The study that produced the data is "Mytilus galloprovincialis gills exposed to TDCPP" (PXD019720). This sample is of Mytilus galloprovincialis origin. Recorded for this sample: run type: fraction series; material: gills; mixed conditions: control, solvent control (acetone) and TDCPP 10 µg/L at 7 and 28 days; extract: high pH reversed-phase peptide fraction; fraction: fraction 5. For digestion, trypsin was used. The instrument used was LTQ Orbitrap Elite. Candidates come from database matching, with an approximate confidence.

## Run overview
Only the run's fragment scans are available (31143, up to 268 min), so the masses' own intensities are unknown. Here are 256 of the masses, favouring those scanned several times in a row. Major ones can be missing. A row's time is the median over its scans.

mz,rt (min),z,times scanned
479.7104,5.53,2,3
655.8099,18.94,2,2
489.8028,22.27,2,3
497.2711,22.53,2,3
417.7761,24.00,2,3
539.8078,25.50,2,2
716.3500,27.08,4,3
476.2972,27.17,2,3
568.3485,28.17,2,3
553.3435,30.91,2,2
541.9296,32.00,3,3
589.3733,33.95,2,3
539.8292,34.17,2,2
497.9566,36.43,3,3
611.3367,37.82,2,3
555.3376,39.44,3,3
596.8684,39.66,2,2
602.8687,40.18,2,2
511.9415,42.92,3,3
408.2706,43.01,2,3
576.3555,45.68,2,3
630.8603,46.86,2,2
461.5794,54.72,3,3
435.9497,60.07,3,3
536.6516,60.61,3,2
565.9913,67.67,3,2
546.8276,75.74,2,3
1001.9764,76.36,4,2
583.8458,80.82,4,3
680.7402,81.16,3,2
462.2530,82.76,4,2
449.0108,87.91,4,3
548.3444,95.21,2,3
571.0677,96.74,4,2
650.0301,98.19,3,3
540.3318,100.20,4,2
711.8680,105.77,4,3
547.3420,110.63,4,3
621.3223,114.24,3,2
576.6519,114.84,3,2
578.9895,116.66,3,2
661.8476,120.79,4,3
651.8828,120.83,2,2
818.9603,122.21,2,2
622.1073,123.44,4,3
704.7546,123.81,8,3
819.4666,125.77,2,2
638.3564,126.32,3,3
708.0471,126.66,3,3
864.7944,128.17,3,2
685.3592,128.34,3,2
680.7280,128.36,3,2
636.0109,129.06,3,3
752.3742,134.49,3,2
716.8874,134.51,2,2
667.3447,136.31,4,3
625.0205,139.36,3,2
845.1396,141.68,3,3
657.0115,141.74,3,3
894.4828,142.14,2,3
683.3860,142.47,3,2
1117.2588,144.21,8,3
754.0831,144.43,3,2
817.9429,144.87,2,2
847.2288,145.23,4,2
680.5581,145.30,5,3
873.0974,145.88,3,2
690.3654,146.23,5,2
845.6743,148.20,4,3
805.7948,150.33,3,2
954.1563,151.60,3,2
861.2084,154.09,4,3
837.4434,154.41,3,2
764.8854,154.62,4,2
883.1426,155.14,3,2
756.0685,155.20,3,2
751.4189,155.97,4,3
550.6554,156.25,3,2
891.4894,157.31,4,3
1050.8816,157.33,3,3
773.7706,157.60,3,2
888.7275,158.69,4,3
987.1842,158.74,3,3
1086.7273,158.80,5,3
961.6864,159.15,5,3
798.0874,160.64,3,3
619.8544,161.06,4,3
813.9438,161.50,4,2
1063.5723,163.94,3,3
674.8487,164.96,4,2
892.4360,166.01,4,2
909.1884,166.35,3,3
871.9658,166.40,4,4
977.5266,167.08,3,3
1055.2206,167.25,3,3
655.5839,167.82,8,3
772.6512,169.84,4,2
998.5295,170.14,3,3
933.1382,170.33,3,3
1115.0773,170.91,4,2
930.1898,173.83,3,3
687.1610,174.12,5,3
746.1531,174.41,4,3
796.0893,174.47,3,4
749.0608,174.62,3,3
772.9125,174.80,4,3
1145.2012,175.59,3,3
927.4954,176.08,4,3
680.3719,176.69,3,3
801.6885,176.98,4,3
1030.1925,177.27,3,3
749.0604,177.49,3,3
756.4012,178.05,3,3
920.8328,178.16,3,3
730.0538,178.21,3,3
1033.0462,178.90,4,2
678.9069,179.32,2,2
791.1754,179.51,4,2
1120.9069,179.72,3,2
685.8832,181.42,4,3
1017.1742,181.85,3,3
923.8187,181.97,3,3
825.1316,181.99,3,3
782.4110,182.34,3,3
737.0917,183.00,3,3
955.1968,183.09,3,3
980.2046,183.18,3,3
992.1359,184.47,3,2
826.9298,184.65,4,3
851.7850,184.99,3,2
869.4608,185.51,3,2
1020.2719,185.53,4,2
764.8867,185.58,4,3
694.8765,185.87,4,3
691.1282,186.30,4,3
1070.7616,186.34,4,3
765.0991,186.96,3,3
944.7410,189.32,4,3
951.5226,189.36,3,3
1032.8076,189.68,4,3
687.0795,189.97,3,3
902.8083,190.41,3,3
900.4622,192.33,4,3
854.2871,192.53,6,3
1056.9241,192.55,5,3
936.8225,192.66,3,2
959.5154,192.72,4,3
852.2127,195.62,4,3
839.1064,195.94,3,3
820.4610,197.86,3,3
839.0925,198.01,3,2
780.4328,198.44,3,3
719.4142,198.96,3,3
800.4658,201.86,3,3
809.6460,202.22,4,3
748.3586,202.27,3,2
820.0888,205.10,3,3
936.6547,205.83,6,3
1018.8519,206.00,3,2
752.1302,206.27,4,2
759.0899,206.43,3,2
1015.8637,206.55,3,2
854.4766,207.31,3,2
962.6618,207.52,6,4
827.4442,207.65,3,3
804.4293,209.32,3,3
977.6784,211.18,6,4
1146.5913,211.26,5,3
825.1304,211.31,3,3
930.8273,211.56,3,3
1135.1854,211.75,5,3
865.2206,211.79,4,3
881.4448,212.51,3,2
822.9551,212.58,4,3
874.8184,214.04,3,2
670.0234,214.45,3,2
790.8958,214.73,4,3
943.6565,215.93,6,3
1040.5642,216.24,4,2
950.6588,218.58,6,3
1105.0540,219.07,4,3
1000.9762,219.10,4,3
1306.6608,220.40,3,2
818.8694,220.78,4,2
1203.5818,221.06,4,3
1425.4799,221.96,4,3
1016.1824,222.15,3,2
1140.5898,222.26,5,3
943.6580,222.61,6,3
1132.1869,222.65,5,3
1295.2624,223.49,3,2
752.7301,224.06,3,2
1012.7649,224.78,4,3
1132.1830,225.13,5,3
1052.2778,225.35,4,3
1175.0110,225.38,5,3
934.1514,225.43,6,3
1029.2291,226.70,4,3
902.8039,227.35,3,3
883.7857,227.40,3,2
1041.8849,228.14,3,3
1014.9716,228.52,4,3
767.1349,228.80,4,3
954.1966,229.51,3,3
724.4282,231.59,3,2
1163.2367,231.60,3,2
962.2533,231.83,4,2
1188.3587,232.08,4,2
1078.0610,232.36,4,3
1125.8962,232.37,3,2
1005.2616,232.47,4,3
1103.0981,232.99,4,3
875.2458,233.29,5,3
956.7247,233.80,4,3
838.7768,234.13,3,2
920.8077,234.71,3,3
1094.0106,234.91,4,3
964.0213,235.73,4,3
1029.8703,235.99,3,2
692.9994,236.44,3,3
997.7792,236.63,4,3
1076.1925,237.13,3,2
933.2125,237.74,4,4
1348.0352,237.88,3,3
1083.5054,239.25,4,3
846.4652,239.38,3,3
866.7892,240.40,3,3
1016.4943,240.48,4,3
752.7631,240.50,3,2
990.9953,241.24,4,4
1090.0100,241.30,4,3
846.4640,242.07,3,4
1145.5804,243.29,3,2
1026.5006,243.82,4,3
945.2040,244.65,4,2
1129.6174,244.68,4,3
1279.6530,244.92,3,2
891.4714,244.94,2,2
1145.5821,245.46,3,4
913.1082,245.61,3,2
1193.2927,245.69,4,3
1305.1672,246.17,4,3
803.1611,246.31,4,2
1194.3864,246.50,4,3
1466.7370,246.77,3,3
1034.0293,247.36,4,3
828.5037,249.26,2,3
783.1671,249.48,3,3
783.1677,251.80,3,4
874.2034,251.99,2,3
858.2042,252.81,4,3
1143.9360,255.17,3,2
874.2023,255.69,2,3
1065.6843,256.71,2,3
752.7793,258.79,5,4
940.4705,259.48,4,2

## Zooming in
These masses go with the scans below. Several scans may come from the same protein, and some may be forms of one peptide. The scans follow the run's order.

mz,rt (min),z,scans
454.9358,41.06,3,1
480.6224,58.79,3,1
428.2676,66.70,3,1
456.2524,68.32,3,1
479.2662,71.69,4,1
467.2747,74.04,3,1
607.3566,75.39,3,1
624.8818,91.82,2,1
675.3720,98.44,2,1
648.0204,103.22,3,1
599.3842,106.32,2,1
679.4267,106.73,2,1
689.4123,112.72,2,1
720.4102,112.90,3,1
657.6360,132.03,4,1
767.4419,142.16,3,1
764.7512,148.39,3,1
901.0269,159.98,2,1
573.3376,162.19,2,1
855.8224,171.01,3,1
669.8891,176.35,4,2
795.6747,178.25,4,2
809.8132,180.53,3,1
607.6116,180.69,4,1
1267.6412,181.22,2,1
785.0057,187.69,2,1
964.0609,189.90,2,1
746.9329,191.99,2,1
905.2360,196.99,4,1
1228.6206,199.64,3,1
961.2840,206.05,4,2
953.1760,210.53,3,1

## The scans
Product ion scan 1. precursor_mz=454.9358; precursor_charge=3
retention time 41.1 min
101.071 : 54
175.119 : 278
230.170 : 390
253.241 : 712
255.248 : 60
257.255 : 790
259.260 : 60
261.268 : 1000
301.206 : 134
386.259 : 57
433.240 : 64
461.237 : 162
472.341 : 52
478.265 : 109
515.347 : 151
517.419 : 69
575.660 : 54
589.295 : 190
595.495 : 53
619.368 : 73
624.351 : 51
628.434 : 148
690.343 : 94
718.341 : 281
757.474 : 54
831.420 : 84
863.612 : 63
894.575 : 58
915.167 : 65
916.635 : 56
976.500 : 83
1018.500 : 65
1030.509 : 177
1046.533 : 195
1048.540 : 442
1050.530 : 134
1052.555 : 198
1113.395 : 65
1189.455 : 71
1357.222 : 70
Peak labels:
y1 +R	175.12
b1 +[+229.1629]-A	301.21
b2 +C[+57.0215]	461.24
b3 +Q	589.30
b4 +E	718.34
b5 +L	831.42
y2-NH3	515.35
y3-NH3	628.43
y4-NH3	757.47
a2	433.24
a4	690.34
imm(Q)	101.07
whole tag	230.17
Best match: [+229.1629]-AC[+57.0215]QELK[+229.1629]R
ID confidence: very high, 99%
From: Fused (MGAL_10B022898, A0A8B6E5F5)

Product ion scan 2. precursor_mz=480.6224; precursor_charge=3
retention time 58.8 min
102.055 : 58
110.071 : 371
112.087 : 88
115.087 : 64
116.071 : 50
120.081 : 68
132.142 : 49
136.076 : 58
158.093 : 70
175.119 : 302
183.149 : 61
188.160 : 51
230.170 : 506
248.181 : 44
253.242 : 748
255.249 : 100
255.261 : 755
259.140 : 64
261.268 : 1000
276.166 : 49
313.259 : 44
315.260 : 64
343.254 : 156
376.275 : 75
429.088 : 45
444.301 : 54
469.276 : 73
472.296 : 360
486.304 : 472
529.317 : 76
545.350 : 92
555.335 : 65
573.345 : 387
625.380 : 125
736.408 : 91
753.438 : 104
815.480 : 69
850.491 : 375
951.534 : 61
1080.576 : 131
Peak labels:
y1 +R	175.12
y2 +T	276.17
y4 +PI	486.30
b1 +[+229.1629]-L	343.25
b2 +E	472.30
b3 +T	573.35
y1-NH3	158.09
y2-NH3	259.14
y4-NH3	469.28
y5-NH3	625.38
y6-NH3	753.44
y7-NH3	850.49
y8-NH3	951.53
y9-NH3	1080.58
b3-H2O	555.34
a1	315.26
a2	444.30
a3	545.35
imm(E)	102.06
imm(R-NH3)	112.09
whole tag	230.17
Best match: [+229.1629]-LETPQRPITR
ID confidence: very high, 99%
From: Uncharacterized protein (MGAL_10B031123, A0A8B6G7P5)

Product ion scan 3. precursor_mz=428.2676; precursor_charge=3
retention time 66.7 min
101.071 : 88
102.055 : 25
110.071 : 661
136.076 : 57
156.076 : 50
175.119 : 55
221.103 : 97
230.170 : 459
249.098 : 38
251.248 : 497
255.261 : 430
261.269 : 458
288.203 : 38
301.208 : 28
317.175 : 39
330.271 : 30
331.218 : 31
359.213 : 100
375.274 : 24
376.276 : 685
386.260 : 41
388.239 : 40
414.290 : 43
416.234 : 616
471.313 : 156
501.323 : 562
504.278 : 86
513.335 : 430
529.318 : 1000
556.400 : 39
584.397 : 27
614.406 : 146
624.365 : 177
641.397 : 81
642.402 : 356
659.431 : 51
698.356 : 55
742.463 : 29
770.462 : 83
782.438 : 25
Peak labels:
y1 +K[+229.1629]	376.28
y2 +H	513.34
y3 +Q	641.40
b1 +[+229.1629]-E	359.21
b2 +G	416.23
b3 +L	529.32
b4 +L	642.40
b5 +Q	770.46
y3-NH3	624.37
a1	331.22
a2	388.24
a3	501.32
a4	614.41
a5	742.46
imm(Q)	101.07
imm(E)	102.06
imm(H)	110.07
whole tag	230.17
Best match: [+229.1629]-EGLLQHK[+229.1629]
ID confidence: high, 90%
From: ABC-type glutathione-S-conjugate transporter (MGAL_10B069087, A0A8B6BQI9)

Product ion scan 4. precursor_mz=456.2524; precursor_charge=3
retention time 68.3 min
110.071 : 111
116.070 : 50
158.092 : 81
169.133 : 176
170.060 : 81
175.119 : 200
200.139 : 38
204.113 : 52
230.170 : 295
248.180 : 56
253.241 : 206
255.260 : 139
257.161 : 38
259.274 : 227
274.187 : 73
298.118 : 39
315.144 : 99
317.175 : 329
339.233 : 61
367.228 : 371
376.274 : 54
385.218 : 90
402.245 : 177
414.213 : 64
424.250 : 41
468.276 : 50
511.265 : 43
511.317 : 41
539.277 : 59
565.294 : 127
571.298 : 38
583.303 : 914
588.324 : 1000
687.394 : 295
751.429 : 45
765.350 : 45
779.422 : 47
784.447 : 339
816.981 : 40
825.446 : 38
Peak labels:
y1 +R	175.12
y2 +V	274.19
y3 +Q	402.25
y4 +W	588.32
y5 +V	687.39
y6 +P	784.45
b1 +[+229.1629]-H	367.23
b2 +T	468.28
b3 +D	583.30
b5 +PV	779.42
y1-NH3	158.09
y2-NH3	257.16
y3-NH3	385.22
y4-NH3	571.30
b3-H2O	565.29
a1	339.23
a5	751.43
internal WQ	315.14
internal VWQ	414.21
internal PVWQ	511.27
imm(H)	110.07
whole tag	230.17
Best match: [+229.1629]-HTDPVWQVR
ID confidence: very high, 99%
From: Dynein intermediate chain 1, axonemal (MGAL_10B006669, A0A8B6GJK9)

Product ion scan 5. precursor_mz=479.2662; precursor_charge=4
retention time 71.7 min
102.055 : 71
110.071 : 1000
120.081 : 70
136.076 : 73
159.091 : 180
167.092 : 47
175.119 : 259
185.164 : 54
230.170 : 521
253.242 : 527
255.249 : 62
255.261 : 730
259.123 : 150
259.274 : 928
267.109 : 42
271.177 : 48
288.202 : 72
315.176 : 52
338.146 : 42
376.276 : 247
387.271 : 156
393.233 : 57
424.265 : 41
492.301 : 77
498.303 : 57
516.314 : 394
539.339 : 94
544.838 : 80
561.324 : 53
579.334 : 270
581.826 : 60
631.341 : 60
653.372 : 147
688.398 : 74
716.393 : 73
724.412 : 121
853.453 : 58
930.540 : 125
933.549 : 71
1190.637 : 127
Peak labels:
y1 +R	175.12
y2 +L	288.20
y3 +V	387.27
y4 +E	516.31
y5 +H	653.37
y6 +A	724.41
y7 +E	853.45
b5	1190.64
b6^2 +A	631.34
y2-NH3	271.18
y4-H2O	498.30
internal EAH	338.15
imm(E)	102.06
imm(H)	110.07
imm(W)	159.09
whole tag	230.17
Best match: [+229.1629]-K[+229.1629]QC[+57.0215]WEAHEVLR
ID confidence: very high, 99%
From: Dynein axonemal heavy chain (MGAL_10B087308, A0A8B6GAC4)

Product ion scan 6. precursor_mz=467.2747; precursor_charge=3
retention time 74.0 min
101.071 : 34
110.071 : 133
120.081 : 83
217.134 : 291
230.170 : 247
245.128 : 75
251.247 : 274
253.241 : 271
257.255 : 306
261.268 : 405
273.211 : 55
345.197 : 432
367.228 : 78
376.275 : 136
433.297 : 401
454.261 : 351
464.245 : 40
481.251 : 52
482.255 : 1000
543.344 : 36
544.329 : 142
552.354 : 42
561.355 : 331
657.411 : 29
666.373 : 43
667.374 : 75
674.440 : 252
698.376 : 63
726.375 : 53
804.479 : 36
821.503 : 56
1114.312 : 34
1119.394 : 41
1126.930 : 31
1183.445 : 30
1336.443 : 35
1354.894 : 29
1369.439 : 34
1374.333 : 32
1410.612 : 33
Peak labels:
y1 +K[+229.1629]	376.28
y2 +G	433.30
y3 +Q	561.36
y4 +L	674.44
y5 +F	821.50
b1 +[+229.1629]-D	345.20
b2 +H	482.26
b4 +PF	726.38
y3-H2O	543.34
y3-NH3	544.33
y4-NH3	657.41
y5-NH3	804.48
b2-H2O	464.25
a2	454.26
internal PF-CO	217.13
internal PF	245.13
imm(Q)	101.07
imm(H)	110.07
imm(F)	120.08
whole tag	230.17
Best match: [+229.1629]-DHPFLQGK[+229.1629]
ID confidence: very high, 99%
From: NAD(P)H oxidase (H2O2-forming) (MGAL_10B090349, A0A8B6GX76)

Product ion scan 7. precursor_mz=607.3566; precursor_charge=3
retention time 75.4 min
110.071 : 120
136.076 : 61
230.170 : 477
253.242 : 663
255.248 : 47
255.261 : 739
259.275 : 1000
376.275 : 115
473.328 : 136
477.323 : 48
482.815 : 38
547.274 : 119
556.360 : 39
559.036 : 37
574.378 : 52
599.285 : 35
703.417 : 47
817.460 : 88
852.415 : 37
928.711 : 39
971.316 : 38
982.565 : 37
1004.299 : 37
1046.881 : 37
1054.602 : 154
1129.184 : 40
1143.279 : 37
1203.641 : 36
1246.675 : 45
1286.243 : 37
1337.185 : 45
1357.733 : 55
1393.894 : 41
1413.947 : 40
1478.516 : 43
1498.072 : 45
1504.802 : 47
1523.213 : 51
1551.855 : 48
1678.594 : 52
Peak labels:
y1 +K[+229.1629]	376.28
y2 +P	473.33
y3 +T	574.38
y4 +E	703.42
y5 +N	817.46
b3 +[+229.1629]-MAD	547.27
b7	1246.68
y3-H2O	556.36
whole tag	230.17
Best match: [+229.1629]-MADK[+229.1629]VNETPK[+229.1629]
ID confidence: high, 90%
From: Dynein axonemal heavy chain (MGAL_10B087308, A0A8B6GAC4)

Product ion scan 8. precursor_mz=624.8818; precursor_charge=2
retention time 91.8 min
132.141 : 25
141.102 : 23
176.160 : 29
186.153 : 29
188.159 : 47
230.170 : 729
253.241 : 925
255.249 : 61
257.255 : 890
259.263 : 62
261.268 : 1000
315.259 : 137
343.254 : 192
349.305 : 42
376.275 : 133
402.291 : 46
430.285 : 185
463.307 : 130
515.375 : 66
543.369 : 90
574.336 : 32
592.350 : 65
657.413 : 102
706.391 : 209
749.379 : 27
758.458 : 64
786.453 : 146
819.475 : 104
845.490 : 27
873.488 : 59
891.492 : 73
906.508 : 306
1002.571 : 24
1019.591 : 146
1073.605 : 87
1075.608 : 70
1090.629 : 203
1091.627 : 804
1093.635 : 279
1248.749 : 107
Peak labels:
y1 +K[+229.1629]	376.28
y2 +S	463.31
y3 +E	592.35
y4 +N	706.39
y5 +L	819.48
y6 +S	906.51
b1 +[+229.1629]-L	343.25
b2 +S	430.29
b3 +L	543.37
b4 +N	657.41
b5 +E	786.45
b6 +S	873.49
y3-H2O	574.34
a1	315.26
a2	402.29
a3	515.38
a5	758.46
a6	845.49
parent	1248.75
whole tag	230.17
Best match: [+229.1629]-LSLNESK[+229.1629]
ID confidence: high, 95%
From: Fused (MGAL_10B022898, A0A8B6E5F5)

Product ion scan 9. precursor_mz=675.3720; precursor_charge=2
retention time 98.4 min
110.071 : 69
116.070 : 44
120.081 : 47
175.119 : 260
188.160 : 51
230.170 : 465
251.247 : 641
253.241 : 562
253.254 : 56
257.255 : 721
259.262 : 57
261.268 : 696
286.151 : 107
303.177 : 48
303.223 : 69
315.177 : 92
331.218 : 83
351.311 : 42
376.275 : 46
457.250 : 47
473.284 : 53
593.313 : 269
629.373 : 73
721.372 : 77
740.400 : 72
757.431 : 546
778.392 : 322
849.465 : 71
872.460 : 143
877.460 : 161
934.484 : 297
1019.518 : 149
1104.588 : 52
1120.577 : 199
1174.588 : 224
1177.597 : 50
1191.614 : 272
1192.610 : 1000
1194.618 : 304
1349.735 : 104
Peak labels:
y1 +R	175.12
y3 +GA	303.18
y5 +GL	473.28
y7 +GV	629.37
y8 +Q	757.43
y9 +D	872.46
y10 +F	1019.52
b1 +[+229.1629]-T	331.22
b3 +FD	593.31
b4 +Q	721.37
b5 +G	778.39
b6 +V	877.46
b7 +G	934.48
b9 +LG	1104.59
y3-NH3	286.15
y8-NH3	740.40
a1	303.22
a6	849.47
parent	1349.74
imm(F)	120.08
whole tag	230.17
Best match: [+229.1629]-TFDQGVGLGAR
ID confidence: very high, 99%
From: Caspase 7 (MGAL_10B020689, A0A8B6CB06)

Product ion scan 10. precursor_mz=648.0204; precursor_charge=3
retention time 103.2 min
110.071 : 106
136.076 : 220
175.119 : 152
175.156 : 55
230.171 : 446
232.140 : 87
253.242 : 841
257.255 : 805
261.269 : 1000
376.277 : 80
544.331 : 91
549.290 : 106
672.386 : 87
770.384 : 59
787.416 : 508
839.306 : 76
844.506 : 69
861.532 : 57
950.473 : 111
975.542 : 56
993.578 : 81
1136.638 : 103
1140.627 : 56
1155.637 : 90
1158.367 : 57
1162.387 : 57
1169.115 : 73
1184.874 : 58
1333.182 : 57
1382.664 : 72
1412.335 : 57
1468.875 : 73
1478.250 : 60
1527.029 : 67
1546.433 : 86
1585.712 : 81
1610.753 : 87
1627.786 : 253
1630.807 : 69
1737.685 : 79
Peak labels:
y1 +R	175.12
y5	861.53
y7 +YM	1155.64
b3 +[+229.1629]-SQV	544.33
b4 +Q	672.39
b5 +D	787.42
b6 +Y	950.47
y5-NH3	844.51
y6-NH3	975.54
b5-NH3	770.38
imm(Y)	136.08
whole tag	230.17
Best match: [+229.1629]-SQVQDYMTEVK[+229.1629]R
ID confidence: very high, 99%
From: Fused (MGAL_10B022898, A0A8B6E5F5)

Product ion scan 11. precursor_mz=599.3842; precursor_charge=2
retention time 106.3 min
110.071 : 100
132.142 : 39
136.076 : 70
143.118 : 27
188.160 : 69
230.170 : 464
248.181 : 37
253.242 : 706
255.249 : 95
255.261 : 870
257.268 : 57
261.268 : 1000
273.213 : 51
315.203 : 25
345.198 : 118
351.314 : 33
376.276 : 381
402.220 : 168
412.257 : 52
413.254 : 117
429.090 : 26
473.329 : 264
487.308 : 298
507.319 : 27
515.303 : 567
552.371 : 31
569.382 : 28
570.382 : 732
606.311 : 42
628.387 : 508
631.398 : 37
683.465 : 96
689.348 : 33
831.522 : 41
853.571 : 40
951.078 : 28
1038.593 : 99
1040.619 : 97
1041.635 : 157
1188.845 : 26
Peak labels:
y1 +K[+229.1629]	376.28
y2 +P	473.33
y3 +P	570.38
y4 +L	683.47
y6 +GL	853.57
b1 +[+229.1629]-D	345.20
b2 +G	402.22
b3 +L	515.30
b4 +L	628.39
y3-H2O	552.37
a3	487.31
whole tag	230.17
Best match: [+229.1629]-DGLLPPK[+229.1629]
ID confidence: high, 95%
From: Glucose-6-phosphate 1-dehydrogenase (MGAL_10B052569, A0A8B6F177)

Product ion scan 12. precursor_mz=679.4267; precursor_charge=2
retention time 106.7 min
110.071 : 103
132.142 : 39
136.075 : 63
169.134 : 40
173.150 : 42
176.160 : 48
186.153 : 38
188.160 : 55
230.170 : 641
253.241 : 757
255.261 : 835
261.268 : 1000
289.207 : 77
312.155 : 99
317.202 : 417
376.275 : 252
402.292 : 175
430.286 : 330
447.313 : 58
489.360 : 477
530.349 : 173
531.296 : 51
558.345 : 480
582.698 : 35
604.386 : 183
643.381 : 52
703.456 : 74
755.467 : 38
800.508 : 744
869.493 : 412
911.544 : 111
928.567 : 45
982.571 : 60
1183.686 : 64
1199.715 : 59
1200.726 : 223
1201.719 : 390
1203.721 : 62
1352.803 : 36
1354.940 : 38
Peak labels:
y1 +K[+229.1629]	376.28
y2 +I	489.36
y3 +D	604.39
y4 +V	703.46
y5 +P	800.51
y6 +Q	928.57
b1 +[+229.1629]-S	317.20
b2 +I	430.29
b3 +Q	558.35
b6 +PVD	869.49
b7 +I	982.57
y6-NH3	911.54
a1	289.21
a2	402.29
a3	530.35
internal PVD	312.16
whole tag	230.17
Best match: [+229.1629]-SIQPVDIK[+229.1629]
ID confidence: very high, 99%
From: Glucose-6-phosphate 1-dehydrogenase (MGAL_10B052569, A0A8B6F177)

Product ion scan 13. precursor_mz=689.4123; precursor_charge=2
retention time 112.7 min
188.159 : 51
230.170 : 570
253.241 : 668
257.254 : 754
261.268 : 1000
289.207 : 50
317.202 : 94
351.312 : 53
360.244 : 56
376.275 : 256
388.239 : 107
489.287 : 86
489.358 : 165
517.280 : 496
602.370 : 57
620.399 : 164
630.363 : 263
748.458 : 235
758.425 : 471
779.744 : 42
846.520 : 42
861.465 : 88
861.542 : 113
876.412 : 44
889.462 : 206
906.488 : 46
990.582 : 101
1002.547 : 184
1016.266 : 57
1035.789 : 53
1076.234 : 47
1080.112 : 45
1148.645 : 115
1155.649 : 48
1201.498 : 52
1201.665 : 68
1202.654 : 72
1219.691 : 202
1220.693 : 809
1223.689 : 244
Peak labels:
y1 +K[+229.1629]	376.28
y2 +L	489.36
y3 +M	620.40
y4 +Q	748.46
y5 +I	861.54
y6 +E	990.58
b1 +[+229.1629]-S	317.20
b2 +A	388.24
b3 +E	517.28
b4 +I	630.36
b5 +Q	758.43
b6 +M	889.46
b7 +L	1002.55
a1	289.21
a2	360.24
a3	489.29
a4	602.37
a6	861.47
whole tag	230.17
Best match: [+229.1629]-SAEIQMLK[+229.1629]
ID confidence: very high, 99%
From: Fused (MGAL_10B022898, A0A8B6E5F5)

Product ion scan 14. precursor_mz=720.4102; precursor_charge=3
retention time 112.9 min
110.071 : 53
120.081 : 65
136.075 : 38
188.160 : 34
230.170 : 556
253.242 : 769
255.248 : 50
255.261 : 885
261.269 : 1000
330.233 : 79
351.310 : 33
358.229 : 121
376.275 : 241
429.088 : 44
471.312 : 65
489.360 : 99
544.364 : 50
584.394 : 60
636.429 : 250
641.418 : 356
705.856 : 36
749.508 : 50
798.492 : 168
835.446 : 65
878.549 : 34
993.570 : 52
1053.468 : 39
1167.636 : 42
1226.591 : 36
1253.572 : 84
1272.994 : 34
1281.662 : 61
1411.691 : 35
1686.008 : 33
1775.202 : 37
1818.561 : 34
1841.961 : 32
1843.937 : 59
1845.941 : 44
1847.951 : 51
Peak labels:
y1 +K[+229.1629]	376.28
y2 +I	489.36
y3 +F	636.43
y4 +I	749.51
b1 +[+229.1629]-Q	358.23
b3 +YK[+229.1629]	878.55
b4 +D	993.57
b6 +C[+57.0215]Q	1281.66
b7^2 +E	705.86
a1	330.23
imm(F)	120.08
imm(Y)	136.08
whole tag	230.17
Best match: [+229.1629]-QYK[+229.1629]DC[+57.0215]QEIFIK[+229.1629]
ID confidence: very high, 99%
From: E2 ubiquitin-conjugating enzyme (MGAL_10B060062, A0A8B6BNK2)

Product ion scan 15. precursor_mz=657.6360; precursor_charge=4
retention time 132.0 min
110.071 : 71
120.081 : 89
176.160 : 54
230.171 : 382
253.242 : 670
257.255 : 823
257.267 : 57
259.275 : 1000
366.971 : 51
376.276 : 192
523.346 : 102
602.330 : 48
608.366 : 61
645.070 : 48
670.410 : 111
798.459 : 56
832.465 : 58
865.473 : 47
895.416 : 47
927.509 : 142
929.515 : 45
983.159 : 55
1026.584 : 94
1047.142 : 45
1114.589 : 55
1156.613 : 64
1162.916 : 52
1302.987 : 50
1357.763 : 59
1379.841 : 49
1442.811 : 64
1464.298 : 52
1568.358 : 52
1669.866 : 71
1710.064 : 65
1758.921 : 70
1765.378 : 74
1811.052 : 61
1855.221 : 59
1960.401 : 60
Peak labels:
y1 +K[+229.1629]	376.28
y2 +F	523.35
y3 +F	670.41
y4 +Q	798.46
y5 +E	927.51
y6 +V	1026.58
imm(F)	120.08
whole tag	230.17
Best match: [+229.1629]-VK[+229.1629]N[+0.9840]GEEQK[+229.1629]VEQFFK[+229.1629]
ID confidence: moderate, 80%
From: Glucose-6-phosphate 1-dehydrogenase (MGAL_10B052569, A0A8B6F177), if the peptide is right

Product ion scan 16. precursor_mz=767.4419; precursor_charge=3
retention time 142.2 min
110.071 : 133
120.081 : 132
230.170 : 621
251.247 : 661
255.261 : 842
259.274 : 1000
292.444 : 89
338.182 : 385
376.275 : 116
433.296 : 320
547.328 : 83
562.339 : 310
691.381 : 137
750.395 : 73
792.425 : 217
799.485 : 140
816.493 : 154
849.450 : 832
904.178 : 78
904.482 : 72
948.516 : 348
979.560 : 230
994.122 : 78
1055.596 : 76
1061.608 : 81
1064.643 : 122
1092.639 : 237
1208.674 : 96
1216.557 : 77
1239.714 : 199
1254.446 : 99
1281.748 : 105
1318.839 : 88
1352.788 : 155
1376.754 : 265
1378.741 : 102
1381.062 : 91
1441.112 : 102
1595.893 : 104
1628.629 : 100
Peak labels:
y1 +K[+229.1629]	376.28
y2 +G	433.30
y3 +E	562.34
y4 +E	691.38
y5 +T	792.43
y6 +G	849.45
y7 +V	948.52
y8 +L	1061.61
y9 +F	1208.67
b3 +[+229.1629]-K[+229.1629]ND	816.49
b4 +Y	979.56
b5 +L	1092.64
b6 +F	1239.71
b7 +L	1352.79
a5	1064.64
imm(F)	120.08
whole tag	230.17
Best match: [+229.1629]-K[+229.1629]NDYLFLVGTEEGK[+229.1629]
ID confidence: very high, 99%
From: Dynein intermediate chain 1, axonemal (MGAL_10B006669, A0A8B6GJK9)

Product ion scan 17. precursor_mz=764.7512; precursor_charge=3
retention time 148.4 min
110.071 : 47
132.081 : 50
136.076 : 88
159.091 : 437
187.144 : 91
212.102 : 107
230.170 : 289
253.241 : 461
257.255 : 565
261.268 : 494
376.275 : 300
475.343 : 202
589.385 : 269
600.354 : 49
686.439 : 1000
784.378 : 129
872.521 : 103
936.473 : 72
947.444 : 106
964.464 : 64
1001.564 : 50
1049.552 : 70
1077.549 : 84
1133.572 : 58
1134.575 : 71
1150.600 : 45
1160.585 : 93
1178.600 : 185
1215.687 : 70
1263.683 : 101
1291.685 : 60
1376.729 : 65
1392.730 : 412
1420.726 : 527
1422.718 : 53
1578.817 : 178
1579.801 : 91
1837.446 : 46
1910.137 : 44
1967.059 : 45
Peak labels: no ion series assigned
Best match: none found

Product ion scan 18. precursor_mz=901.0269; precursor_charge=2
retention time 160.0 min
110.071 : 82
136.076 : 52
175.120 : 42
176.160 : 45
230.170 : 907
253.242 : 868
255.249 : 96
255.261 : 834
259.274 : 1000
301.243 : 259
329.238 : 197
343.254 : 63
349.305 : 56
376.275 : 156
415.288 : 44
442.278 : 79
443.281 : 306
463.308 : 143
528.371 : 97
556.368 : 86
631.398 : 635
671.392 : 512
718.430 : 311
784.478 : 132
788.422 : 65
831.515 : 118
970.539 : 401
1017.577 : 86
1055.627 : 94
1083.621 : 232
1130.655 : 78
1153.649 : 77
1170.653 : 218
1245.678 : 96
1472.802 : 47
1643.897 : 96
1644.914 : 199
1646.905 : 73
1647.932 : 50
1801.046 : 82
Peak labels:
y1 +K[+229.1629]	376.28
y2 +S	463.31
y4 +PA	631.40
y5 +S	718.43
y6 +L	831.52
y8 +DA	1017.58
y9 +L	1130.66
y10 +D	1245.68
y12 +NI	1472.80
b1 +[+229.1629]-V	329.24
b2 +N	443.28
b3 +I	556.37
b4 +D	671.39
b5 +L	784.48
b7 +DA	970.54
b8 +L	1083.62
b9 +S	1170.65
a1	301.24
a2	415.29
a3	528.37
a8	1055.63
parent	1801.05
whole tag	230.17
Best match: [+229.1629]-VNIDLDALSPASK[+229.1629]
ID confidence: very high, 99%
From: Uncharacterized protein (MGAL_10B092341B, A0A8B6GRI6)

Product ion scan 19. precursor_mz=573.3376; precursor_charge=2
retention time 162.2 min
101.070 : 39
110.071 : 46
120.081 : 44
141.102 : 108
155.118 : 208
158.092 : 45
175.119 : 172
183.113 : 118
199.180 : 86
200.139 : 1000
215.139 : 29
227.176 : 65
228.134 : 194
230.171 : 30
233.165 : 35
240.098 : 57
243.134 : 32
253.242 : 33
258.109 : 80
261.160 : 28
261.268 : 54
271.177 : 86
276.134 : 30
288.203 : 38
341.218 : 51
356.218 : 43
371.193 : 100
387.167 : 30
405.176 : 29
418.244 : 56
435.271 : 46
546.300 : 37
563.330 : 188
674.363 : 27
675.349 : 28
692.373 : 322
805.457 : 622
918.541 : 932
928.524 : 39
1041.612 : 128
Peak labels:
y1 +R	175.12
y2 +L	288.20
y3 +F	435.27
y4 +Q	563.33
y5 +E	692.37
y6 +L	805.46
y7 +L	918.54
b2 +NI	228.13
b3 +L	341.22
y1-NH3	158.09
y2-NH3	271.18
y3-NH3	418.24
y4-NH3	546.30
y5-H2O	674.36
y5-NH3	675.35
a2	200.14
internal IL-CO	199.18
internal LE-CO	215.14
internal IL	227.18
internal FL-CO	233.17
internal EQ-H2O	240.10
internal LE	243.13
internal EQ	258.11
internal FL	261.16
internal QF	276.13
internal LLE	356.22
internal LEQ	371.19
internal EQF-H2O	387.17
internal EQF	405.18
imm(Q)	101.07
imm(F)	120.08
Best match: NILLEQFLR
ID confidence: very high, 99%
From: NAD(P)H oxidase (H2O2-forming) (MGAL_10B090349, A0A8B6GX76)

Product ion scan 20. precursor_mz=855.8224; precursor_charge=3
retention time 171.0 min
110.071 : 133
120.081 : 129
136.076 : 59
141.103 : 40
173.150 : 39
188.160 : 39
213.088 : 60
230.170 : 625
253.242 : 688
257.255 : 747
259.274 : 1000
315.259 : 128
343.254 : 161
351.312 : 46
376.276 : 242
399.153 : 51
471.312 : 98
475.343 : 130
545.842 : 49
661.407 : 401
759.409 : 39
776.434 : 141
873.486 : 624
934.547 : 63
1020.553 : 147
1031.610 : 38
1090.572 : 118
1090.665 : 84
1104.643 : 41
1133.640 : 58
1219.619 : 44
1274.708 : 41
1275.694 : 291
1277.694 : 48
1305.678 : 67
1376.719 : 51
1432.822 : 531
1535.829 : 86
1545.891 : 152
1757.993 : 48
Peak labels:
y1 +K[+229.1629]	376.28
y2 +V	475.34
y4 +GE	661.41
y5 +D	776.43
y6 +P	873.49
y7 +F	1020.55
y8 +I	1133.64
y10 +GD	1305.68
y11 +A	1376.72
b1 +[+229.1629]-I	343.25
b2 +Q	471.31
b5 +FK[+229.1629]D	1090.67
b5^2	545.84
b9	1432.82
b10 +I	1545.89
y5-NH3	759.41
a1	315.26
internal PD	213.09
internal PDGE	399.15
imm(F)	120.08
whole tag	230.17
Best match: [+229.1629]-IQFK[+229.1629]DVAGDIFPDGEVK[+229.1629]
ID confidence: very high, 99%
From: Glucose-6-phosphate 1-dehydrogenase (MGAL_10B052569, A0A8B6F177)

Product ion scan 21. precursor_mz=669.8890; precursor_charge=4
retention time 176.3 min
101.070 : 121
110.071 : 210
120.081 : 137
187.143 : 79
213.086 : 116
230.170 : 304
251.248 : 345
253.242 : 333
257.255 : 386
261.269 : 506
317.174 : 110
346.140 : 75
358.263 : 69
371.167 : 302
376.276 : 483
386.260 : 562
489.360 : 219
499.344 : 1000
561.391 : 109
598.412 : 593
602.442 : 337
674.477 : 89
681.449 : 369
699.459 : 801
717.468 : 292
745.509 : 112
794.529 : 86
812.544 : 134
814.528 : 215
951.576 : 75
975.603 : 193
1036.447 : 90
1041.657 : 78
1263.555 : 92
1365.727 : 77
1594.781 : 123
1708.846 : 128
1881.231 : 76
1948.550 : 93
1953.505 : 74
Peak labels:
y1 +K[+229.1629]	376.28
y2 +I	489.36
y3 +L	602.44
y4 +D	717.47
y5 +P	814.53
y6 +H	951.58
b2 +[+229.1629]-GV	386.26
b3 +I	499.34
b4 +V	598.41
b5 +T	699.46
b6 +I	812.54
b5-H2O	681.45
b6-H2O	794.53
a2	358.26
internal PD	213.09
imm(H)	110.07
whole tag	230.17
Best match: [+229.1629]-GVIVTILDDGIERDHPDLIK[+229.1629]
ID confidence: very high, 99%
From: Proprotein convertase subtilisin/kexin type 5 (MGAL_10B076407, A0A8B6DSJ3)

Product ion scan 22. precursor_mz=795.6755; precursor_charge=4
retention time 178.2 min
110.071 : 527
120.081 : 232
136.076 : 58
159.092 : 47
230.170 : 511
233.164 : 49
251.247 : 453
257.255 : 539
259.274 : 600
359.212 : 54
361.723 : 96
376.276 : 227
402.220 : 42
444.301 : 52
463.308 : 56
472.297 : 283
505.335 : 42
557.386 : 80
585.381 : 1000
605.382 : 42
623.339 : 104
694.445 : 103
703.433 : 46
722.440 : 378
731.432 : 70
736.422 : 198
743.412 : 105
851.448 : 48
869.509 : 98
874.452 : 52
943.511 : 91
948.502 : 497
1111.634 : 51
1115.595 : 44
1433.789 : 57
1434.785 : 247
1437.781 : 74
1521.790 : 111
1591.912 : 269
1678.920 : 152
Peak labels:
y1 +K[+229.1629]	376.28
y2 +S	463.31
y3 +C[+57.0215]	623.34
y4 +I	736.42
y5 +D	851.45
y6 +P	948.50
y10	1678.92
b1 +[+229.1629]-E	359.21
b2 +L	472.30
b3 +L	585.38
b4 +H	722.44
b4^2	361.72
b5 +F	869.51
b7 +LE	1111.63
a2	444.30
a3	557.39
a4	694.45
internal FK[+229.1629]	505.34
internal PEFK[+229.1629]	731.43
internal PEFK[+229.1629]PD	943.51
imm(H)	110.07
imm(F)	120.08
whole tag	230.17
Best match: [+229.1629]-ELLHFLETC[+57.0215]EPEFK[+229.1629]PDIC[+57.0215]SK[+229.1629]
ID confidence: very high, 99%
From: AP-1 complex subunit gamma (MGAL_10B047065, A0A8B6BJ79)

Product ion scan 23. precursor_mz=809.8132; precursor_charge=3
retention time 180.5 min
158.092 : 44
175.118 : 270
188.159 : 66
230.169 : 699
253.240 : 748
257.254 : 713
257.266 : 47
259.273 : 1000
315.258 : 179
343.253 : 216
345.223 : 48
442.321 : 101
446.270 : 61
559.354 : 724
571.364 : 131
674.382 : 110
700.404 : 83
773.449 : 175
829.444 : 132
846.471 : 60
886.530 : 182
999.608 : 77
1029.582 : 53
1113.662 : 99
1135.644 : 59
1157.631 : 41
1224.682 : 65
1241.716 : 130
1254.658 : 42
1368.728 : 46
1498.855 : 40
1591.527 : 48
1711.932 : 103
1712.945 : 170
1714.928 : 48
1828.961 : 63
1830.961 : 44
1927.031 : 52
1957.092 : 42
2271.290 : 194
Peak labels:
y1 +R	175.12
y3 +AV	345.22
y4 +T	446.27
y5 +L	559.35
y6 +D	674.38
y7 +V	773.45
y8 +L	886.53
y9 +L	999.61
y10 +N	1113.66
y11 +Q	1241.72
b1 +[+229.1629]-I	343.25
b2 +V	442.32
b3 +E	571.36
b4 +E	700.40
b5 +E	829.44
y1-NH3	158.09
y11-NH3	1224.68
a1	315.26
whole tag	230.17
Best match: [+229.1629]-IVEEEK[+229.1629]QNLLVDLTAVR
ID confidence: very high, 99%
From: Fused (MGAL_10B022898, A0A8B6E5F5)

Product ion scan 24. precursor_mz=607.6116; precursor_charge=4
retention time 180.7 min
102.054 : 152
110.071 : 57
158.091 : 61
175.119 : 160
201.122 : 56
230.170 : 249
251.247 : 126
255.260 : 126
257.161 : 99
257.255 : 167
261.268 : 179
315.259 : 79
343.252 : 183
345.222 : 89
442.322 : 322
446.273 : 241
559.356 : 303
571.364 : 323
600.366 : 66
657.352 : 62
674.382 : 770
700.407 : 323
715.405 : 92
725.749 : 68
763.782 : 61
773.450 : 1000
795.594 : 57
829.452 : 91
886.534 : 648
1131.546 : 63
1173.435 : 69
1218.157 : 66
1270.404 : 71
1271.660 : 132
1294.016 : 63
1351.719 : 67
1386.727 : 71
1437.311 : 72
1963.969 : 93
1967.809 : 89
Same neutral mass as scan 23, at another charge and at about the same time. Recurring here: that scan's b5, y1, y3, y4, y5, y6, y7 and y8.
Peak labels:
y1 +R	175.12
y3 +AV	345.22
y4 +T	446.27
y5 +L	559.36
y6 +D	674.38
y7 +V	773.45
y8 +L	886.53
b1 +[+229.1629]-I	343.25
b2 +V	442.32
b3 +E	571.36
b4 +E	700.41
b5 +E	829.45
y1-NH3	158.09
y2-NH3	257.16
y6-NH3	657.35
a1	315.26
internal K[+229.1629]QN	600.37
imm(E)	102.05
whole tag	230.17
Best match: [+229.1629]-IVEEEK[+229.1629]QNLLVDLTAVR
ID confidence: very high, 99%
From: Fused (MGAL_10B022898, A0A8B6E5F5)

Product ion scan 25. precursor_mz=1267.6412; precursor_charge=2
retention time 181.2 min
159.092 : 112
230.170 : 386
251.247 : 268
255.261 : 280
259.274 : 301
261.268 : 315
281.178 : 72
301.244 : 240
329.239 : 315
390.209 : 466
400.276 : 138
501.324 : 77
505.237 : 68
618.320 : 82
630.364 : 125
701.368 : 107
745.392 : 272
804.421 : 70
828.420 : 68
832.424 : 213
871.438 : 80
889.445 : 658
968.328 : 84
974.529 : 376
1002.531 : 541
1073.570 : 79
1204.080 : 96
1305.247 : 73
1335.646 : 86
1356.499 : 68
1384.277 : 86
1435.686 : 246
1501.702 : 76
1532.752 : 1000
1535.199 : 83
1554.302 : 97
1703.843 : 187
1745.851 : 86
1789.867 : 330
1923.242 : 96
Peak labels:
y4	390.21
y5 +D	505.24
y6 +I	618.32
y10	1073.57
y13 +TC[+57.0215]T	1435.69
y14 +P	1532.75
b1 +[+229.1629]-V	329.24
b2 +A	400.28
b3 +T	501.32
b4 +E	630.36
b5 +D	745.39
b6 +S	832.42
b7 +G	889.45
b8 +I	1002.53
b7-H2O	871.44
a1	301.24
a8	974.53
imm(W)	159.09
whole tag	230.17
Best match: [+229.1629]-VATEDSGIPTC[+57.0215]TVGLWIDAGSR
ID confidence: very high, 99%
From: Mitochondrial-processing peptidase subunit beta (MGAL_10B028366, A0A8B6G0R5)

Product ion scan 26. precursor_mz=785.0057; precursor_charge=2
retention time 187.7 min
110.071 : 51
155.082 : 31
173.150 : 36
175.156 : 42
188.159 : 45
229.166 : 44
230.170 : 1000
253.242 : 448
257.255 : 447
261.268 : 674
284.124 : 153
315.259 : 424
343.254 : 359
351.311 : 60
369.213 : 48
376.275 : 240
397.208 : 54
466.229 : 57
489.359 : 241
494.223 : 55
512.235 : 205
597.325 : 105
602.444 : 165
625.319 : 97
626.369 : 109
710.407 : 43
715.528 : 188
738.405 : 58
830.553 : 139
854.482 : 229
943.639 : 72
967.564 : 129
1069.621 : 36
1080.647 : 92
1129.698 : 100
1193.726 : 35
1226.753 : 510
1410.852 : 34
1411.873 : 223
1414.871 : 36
Peak labels:
y1 +K[+229.1629]	376.28
y2 +L	489.36
y3 +I	602.44
y4 +L	715.53
y5 +D	830.55
y6 +I	943.64
y8 +GE	1129.70
y9 +P	1226.75
b1 +[+229.1629]-L	343.25
b4 +PGE	626.37
b6 +ID	854.48
b7 +L	967.56
b8 +I	1080.65
b9 +L	1193.73
a1	315.26
internal PG	155.08
internal PGE	284.12
internal PGEI	397.21
internal PGEID	512.24
internal PGEIDL	625.32
whole tag	230.17
Best match: [+229.1629]-LPGEIDLILK[+229.1629]
ID confidence: very high, 99%
From: NAD(P)H oxidase (H2O2-forming) (MGAL_10B090349, A0A8B6GX76)

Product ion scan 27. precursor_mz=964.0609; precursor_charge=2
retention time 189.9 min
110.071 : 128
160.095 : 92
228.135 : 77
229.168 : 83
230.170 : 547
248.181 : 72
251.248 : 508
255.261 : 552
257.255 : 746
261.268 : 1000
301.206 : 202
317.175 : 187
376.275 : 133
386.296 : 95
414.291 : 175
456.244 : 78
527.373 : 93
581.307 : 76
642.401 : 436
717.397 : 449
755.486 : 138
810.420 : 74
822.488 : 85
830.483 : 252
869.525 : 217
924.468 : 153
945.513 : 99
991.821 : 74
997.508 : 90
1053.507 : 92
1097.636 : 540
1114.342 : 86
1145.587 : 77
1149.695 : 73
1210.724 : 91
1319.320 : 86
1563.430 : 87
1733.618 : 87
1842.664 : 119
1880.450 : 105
Peak labels:
y1 +K[+229.1629]	376.28
y4 +PED	717.40
y5 +L	830.48
y6 +D	945.51
b1 +[+229.1629]-A	301.21
b2 +L	414.29
b3 +L	527.37
b4 +D	642.40
b5 +L	755.49
b6 +N	869.53
b8 +ID	1097.64
b9 +L	1210.72
a2	386.30
internal LDLN	456.24
whole tag	230.17
Best match: [+229.1629]-ALLDLNIDLPEDK[+229.1629]
ID confidence: very high, 99%
From: Reticulon-like protein (MGAL_10B026016, A0A8B6EAE0)

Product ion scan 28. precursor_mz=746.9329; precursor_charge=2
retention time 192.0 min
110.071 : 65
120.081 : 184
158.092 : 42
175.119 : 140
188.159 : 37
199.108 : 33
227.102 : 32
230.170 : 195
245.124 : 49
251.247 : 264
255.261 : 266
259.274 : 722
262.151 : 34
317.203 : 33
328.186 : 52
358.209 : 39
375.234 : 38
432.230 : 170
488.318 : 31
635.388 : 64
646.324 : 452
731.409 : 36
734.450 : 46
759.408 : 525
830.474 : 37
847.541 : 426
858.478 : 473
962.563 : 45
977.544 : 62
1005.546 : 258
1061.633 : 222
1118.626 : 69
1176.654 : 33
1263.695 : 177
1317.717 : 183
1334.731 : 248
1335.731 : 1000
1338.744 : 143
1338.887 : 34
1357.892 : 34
Peak labels:
y1 +R	175.12
y2 +S	262.15
y3 +L	375.23
y4 +L	488.32
y5 +F	635.39
y6 +V	734.45
y7 +L	847.54
y8 +D	962.56
y9 +V	1061.63
y10 +D	1176.65
b1 +[+229.1629]-S	317.20
b2 +D	432.23
b4 +VD	646.32
b5 +L	759.41
b6 +V	858.48
b7 +F	1005.55
b8 +L	1118.63
y1-NH3	158.09
y2-NH3	245.12
y3-NH3	358.21
a5	731.41
a7	977.54
internal VDL	328.19
imm(F)	120.08
whole tag	230.17
Best match: [+229.1629]-SDVDLVFLLSR
ID confidence: very high, 99%
From: 2'-5'-oligoadenylate synthetase (MGAL_10B089583, A0A8B6CDF9)

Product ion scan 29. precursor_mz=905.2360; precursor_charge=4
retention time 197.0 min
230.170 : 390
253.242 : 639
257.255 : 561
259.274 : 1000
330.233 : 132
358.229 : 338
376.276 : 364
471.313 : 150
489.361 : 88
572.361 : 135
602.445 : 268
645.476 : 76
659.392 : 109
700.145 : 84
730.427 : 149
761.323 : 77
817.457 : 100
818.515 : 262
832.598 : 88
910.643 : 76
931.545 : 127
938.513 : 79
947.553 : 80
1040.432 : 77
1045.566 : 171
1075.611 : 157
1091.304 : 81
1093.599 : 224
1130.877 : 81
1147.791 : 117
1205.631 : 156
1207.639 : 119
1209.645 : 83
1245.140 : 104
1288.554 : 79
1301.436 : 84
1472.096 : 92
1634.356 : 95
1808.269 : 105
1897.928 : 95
Peak labels:
y1 +K[+229.1629]	376.28
y2 +L	489.36
y3 +L	602.45
y5 +TD	818.52
y6 +E	947.55
y7 +Q	1075.61
b1 +[+229.1629]-Q	358.23
b2 +L	471.31
b3 +T	572.36
b4 +S	659.39
b5 +A	730.43
b6 +S	817.46
b8 +LD	1045.57
a1	330.23
whole tag	230.17
Best match: [+229.1629]-QLTSASLDREQLQNLVDDMRQETDLLK[+229.1629]
ID confidence: very high, 99%
From: Fused (MGAL_10B022898, A0A8B6E5F5)

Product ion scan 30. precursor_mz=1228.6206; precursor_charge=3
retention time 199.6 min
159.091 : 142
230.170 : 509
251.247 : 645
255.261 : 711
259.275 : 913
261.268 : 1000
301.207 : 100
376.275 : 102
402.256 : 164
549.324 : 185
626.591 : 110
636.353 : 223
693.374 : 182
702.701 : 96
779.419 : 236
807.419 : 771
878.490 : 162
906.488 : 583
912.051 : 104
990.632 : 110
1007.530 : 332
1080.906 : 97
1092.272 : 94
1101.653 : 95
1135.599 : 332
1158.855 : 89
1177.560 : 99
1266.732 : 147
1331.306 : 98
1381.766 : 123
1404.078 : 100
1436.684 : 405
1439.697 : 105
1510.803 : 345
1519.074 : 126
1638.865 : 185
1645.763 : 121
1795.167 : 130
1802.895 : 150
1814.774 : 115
Peak labels:
y1 +K[+229.1629]	376.28
y4 +K[+229.1629]QE	990.63
y6 +FE	1266.73
y7 +D	1381.77
y8 +E	1510.80
y9 +Q	1638.87
b1 +[+229.1629]-A	301.21
b2 +T	402.26
b3 +F	549.32
b4 +S	636.35
b5 +G	693.37
b6 +N	807.42
b7 +V	906.49
b8 +T	1007.53
b9 +Q	1135.60
b11 +WD	1436.68
y5-H2O	1101.65
b24-H2O^2	1645.76
a6	779.42
a7	878.49
imm(W)	159.09
whole tag	230.17
Best match: [+229.1629]-ATFSGNVTQWDIFDAYQEDFEK[+229.1629]QEK[+229.1629]
ID confidence: very high, 99%
From: Dynein intermediate chain 1, axonemal (MGAL_10B006669, A0A8B6GJK9)

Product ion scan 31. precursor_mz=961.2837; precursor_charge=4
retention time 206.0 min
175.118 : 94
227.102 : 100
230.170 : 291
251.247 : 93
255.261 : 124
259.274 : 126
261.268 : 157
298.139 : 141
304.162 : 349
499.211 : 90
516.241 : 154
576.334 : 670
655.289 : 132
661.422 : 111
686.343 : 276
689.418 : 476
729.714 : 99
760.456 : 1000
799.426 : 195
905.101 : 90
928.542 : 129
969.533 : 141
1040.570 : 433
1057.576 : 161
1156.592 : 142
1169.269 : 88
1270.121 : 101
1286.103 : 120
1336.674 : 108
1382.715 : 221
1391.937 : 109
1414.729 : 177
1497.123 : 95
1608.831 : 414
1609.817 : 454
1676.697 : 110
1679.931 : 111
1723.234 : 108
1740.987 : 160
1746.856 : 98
Peak labels:
y1 +R	175.12
y2 +E	304.16
y4 +PD	516.24
y6 +GI	686.34
y7 +I	799.43
y9 +AV	969.53
y10 +A	1040.57
y13 +VQD	1382.72
y15 +PE	1608.83
b3 +[+229.1629]-AFQ	576.33
b4 +I	689.42
b5 +A	760.46
b7 +PA	928.54
b8 +E	1057.58
b11 +LED	1414.73
y4-NH3	499.21
a4	661.42
internal PE	227.10
internal PAE	298.14
internal PAELED	655.29
whole tag	230.17
Best match: [+229.1629]-AFQIAPAELEDVLLK[+229.1629]HPEVQDAAVIGIPDER
ID confidence: very high, 99%
From: Uncharacterized protein (MGAL_10B016429, A0A8B6CE69)

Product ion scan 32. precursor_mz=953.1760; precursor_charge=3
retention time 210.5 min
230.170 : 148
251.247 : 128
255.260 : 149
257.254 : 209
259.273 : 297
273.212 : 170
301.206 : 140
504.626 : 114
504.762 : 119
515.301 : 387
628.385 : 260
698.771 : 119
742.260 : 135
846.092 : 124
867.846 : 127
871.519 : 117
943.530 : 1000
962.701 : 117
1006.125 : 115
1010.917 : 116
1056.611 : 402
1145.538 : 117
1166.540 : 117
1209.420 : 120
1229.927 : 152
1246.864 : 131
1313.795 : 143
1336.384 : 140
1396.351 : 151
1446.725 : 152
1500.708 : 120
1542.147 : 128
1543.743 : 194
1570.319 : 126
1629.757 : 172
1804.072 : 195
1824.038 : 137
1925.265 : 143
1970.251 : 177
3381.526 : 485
Peak labels: no ion series assigned
Best match: no reliable match

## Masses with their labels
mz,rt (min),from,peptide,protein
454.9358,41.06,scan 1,[+229.1629]-AC[+57.0215]QELK[+229.1629]R,Fused (A0A8B6E5F5)
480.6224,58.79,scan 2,[+229.1629]-LETPQRPITR,Uncharacterized protein (A0A8B6G7P5)
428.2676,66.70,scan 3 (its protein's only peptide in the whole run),[+229.1629]-EGLLQHK[+229.1629],ABC-type glutathione-S-conjugate transporter (A0A8B6BQI9) (rests on one peptide)
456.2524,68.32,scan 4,[+229.1629]-HTDPVWQVR,"Dynein intermediate chain 1, axonemal (A0A8B6GJK9)"
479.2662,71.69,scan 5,[+229.1629]-K[+229.1629]QC[+57.0215]WEAHEVLR,Dynein axonemal heavy chain (A0A8B6GAC4)
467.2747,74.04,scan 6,[+229.1629]-DHPFLQGK[+229.1629],NAD(P)H oxidase (H2O2-forming) (A0A8B6GX76)
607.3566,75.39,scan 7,[+229.1629]-MADK[+229.1629]VNETPK[+229.1629],Dynein axonemal heavy chain (A0A8B6GAC4)
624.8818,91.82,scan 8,[+229.1629]-LSLNESK[+229.1629],Fused (A0A8B6E5F5)
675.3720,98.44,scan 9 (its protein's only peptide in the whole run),[+229.1629]-TFDQGVGLGAR,Caspase 7 (A0A8B6CB06) (rests on one peptide)
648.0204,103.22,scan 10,[+229.1629]-SQVQDYMTEVK[+229.1629]R,Fused (A0A8B6E5F5)
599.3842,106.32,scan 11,[+229.1629]-DGLLPPK[+229.1629],Glucose-6-phosphate 1-dehydrogenase (A0A8B6F177)
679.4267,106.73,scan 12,[+229.1629]-SIQPVDIK[+229.1629],Glucose-6-phosphate 1-dehydrogenase (A0A8B6F177)
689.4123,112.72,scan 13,[+229.1629]-SAEIQMLK[+229.1629],Fused (A0A8B6E5F5)
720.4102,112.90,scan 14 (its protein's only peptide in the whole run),[+229.1629]-QYK[+229.1629]DC[+57.0215]QEIFIK[+229.1629],E2 ubiquitin-conjugating enzyme (A0A8B6BNK2) (rests on one peptide)
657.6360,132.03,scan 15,[+229.1629]-VK[+229.1629]N[+0.9840]GEEQK[+229.1629]VEQFFK[+229.1629] (uncertain),"Glucose-6-phosphate 1-dehydrogenase (A0A8B6F177), if the peptide is right"
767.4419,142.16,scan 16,[+229.1629]-K[+229.1629]NDYLFLVGTEEGK[+229.1629],"Dynein intermediate chain 1, axonemal (A0A8B6GJK9)"
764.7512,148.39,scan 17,unlabelled,-
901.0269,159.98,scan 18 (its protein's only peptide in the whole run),[+229.1629]-VNIDLDALSPASK[+229.1629],Uncharacterized protein (A0A8B6GRI6) (rests on one peptide)
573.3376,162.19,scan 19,NILLEQFLR,NAD(P)H oxidase (H2O2-forming) (A0A8B6GX76)
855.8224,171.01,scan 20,[+229.1629]-IQFK[+229.1629]DVAGDIFPDGEVK[+229.1629],Glucose-6-phosphate 1-dehydrogenase (A0A8B6F177)
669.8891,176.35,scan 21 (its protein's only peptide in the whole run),[+229.1629]-GVIVTILDDGIERDHPDLIK[+229.1629],Proprotein convertase subtilisin/kexin type 5 (A0A8B6DSJ3) (rests on one peptide)
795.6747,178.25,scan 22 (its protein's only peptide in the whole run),[+229.1629]-ELLHFLETC[+57.0215]EPEFK[+229.1629]PDIC[+57.0215]SK[+229.1629],AP-1 complex subunit gamma (A0A8B6BJ79) (rests on one peptide)
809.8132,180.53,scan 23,[+229.1629]-IVEEEK[+229.1629]QNLLVDLTAVR,Fused (A0A8B6E5F5)
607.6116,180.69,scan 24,[+229.1629]-IVEEEK[+229.1629]QNLLVDLTAVR,Fused (A0A8B6E5F5)
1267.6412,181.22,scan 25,[+229.1629]-VATEDSGIPTC[+57.0215]TVGLWIDAGSR,Mitochondrial-processing peptidase subunit beta (A0A8B6G0R5)
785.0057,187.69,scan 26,[+229.1629]-LPGEIDLILK[+229.1629],NAD(P)H oxidase (H2O2-forming) (A0A8B6GX76)
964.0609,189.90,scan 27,[+229.1629]-ALLDLNIDLPEDK[+229.1629],Reticulon-like protein (A0A8B6EAE0)
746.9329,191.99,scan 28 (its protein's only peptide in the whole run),[+229.1629]-SDVDLVFLLSR,2'-5'-oligoadenylate synthetase (A0A8B6CDF9) (rests on one peptide)
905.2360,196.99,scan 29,[+229.1629]-QLTSASLDREQLQNLVDDMRQETDLLK[+229.1629],Fused (A0A8B6E5F5)
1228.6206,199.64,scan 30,[+229.1629]-ATFSGNVTQWDIFDAYQEDFEK[+229.1629]QEK[+229.1629],"Dynein intermediate chain 1, axonemal (A0A8B6GJK9)"
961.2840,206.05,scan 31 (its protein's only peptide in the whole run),[+229.1629]-AFQIAPAELEDVLLK[+229.1629]HPEVQDAAVIGIPDER,Uncharacterized protein (A0A8B6CE69) (rests on one peptide)
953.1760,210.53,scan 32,unlabelled,-

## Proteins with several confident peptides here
- Scans 1, 8, 10, 13, 23, 24 and 29: 6 peptides of Fused (MGAL_10B022898, A0A8B6E5F5). These scans cover residues 916-927, 1025-1041, 1057-1083, 1118-1125, 1128-1134 and 1173-1179 of its 1267 residues.
- Scans 4, 16 and 30: 3 peptides of Dynein intermediate chain 1, axonemal (MGAL_10B006669, A0A8B6GJK9). These scans cover residues 218-242, 425-433 and 501-514 of its 715 residues.
- Scans 5 and 7: 2 peptides of Dynein axonemal heavy chain (MGAL_10B087308, A0A8B6GAC4). These scans cover residues 337-347 and 623-632 of its 722 residues.
- Scans 6, 19 and 26: 3 peptides of NAD(P)H oxidase (H2O2-forming) (MGAL_10B090349, A0A8B6GX76). These scans cover residues 127-134, 536-544 and 759-768 of its 1571 residues.
- Scans 11, 12 and 20: 3 peptides of Glucose-6-phosphate 1-dehydrogenase (MGAL_10B052569, A0A8B6F177). These scans cover residues 92-98, 326-333 and 403-419 of its 551 residues. Scan 15 may belong here too.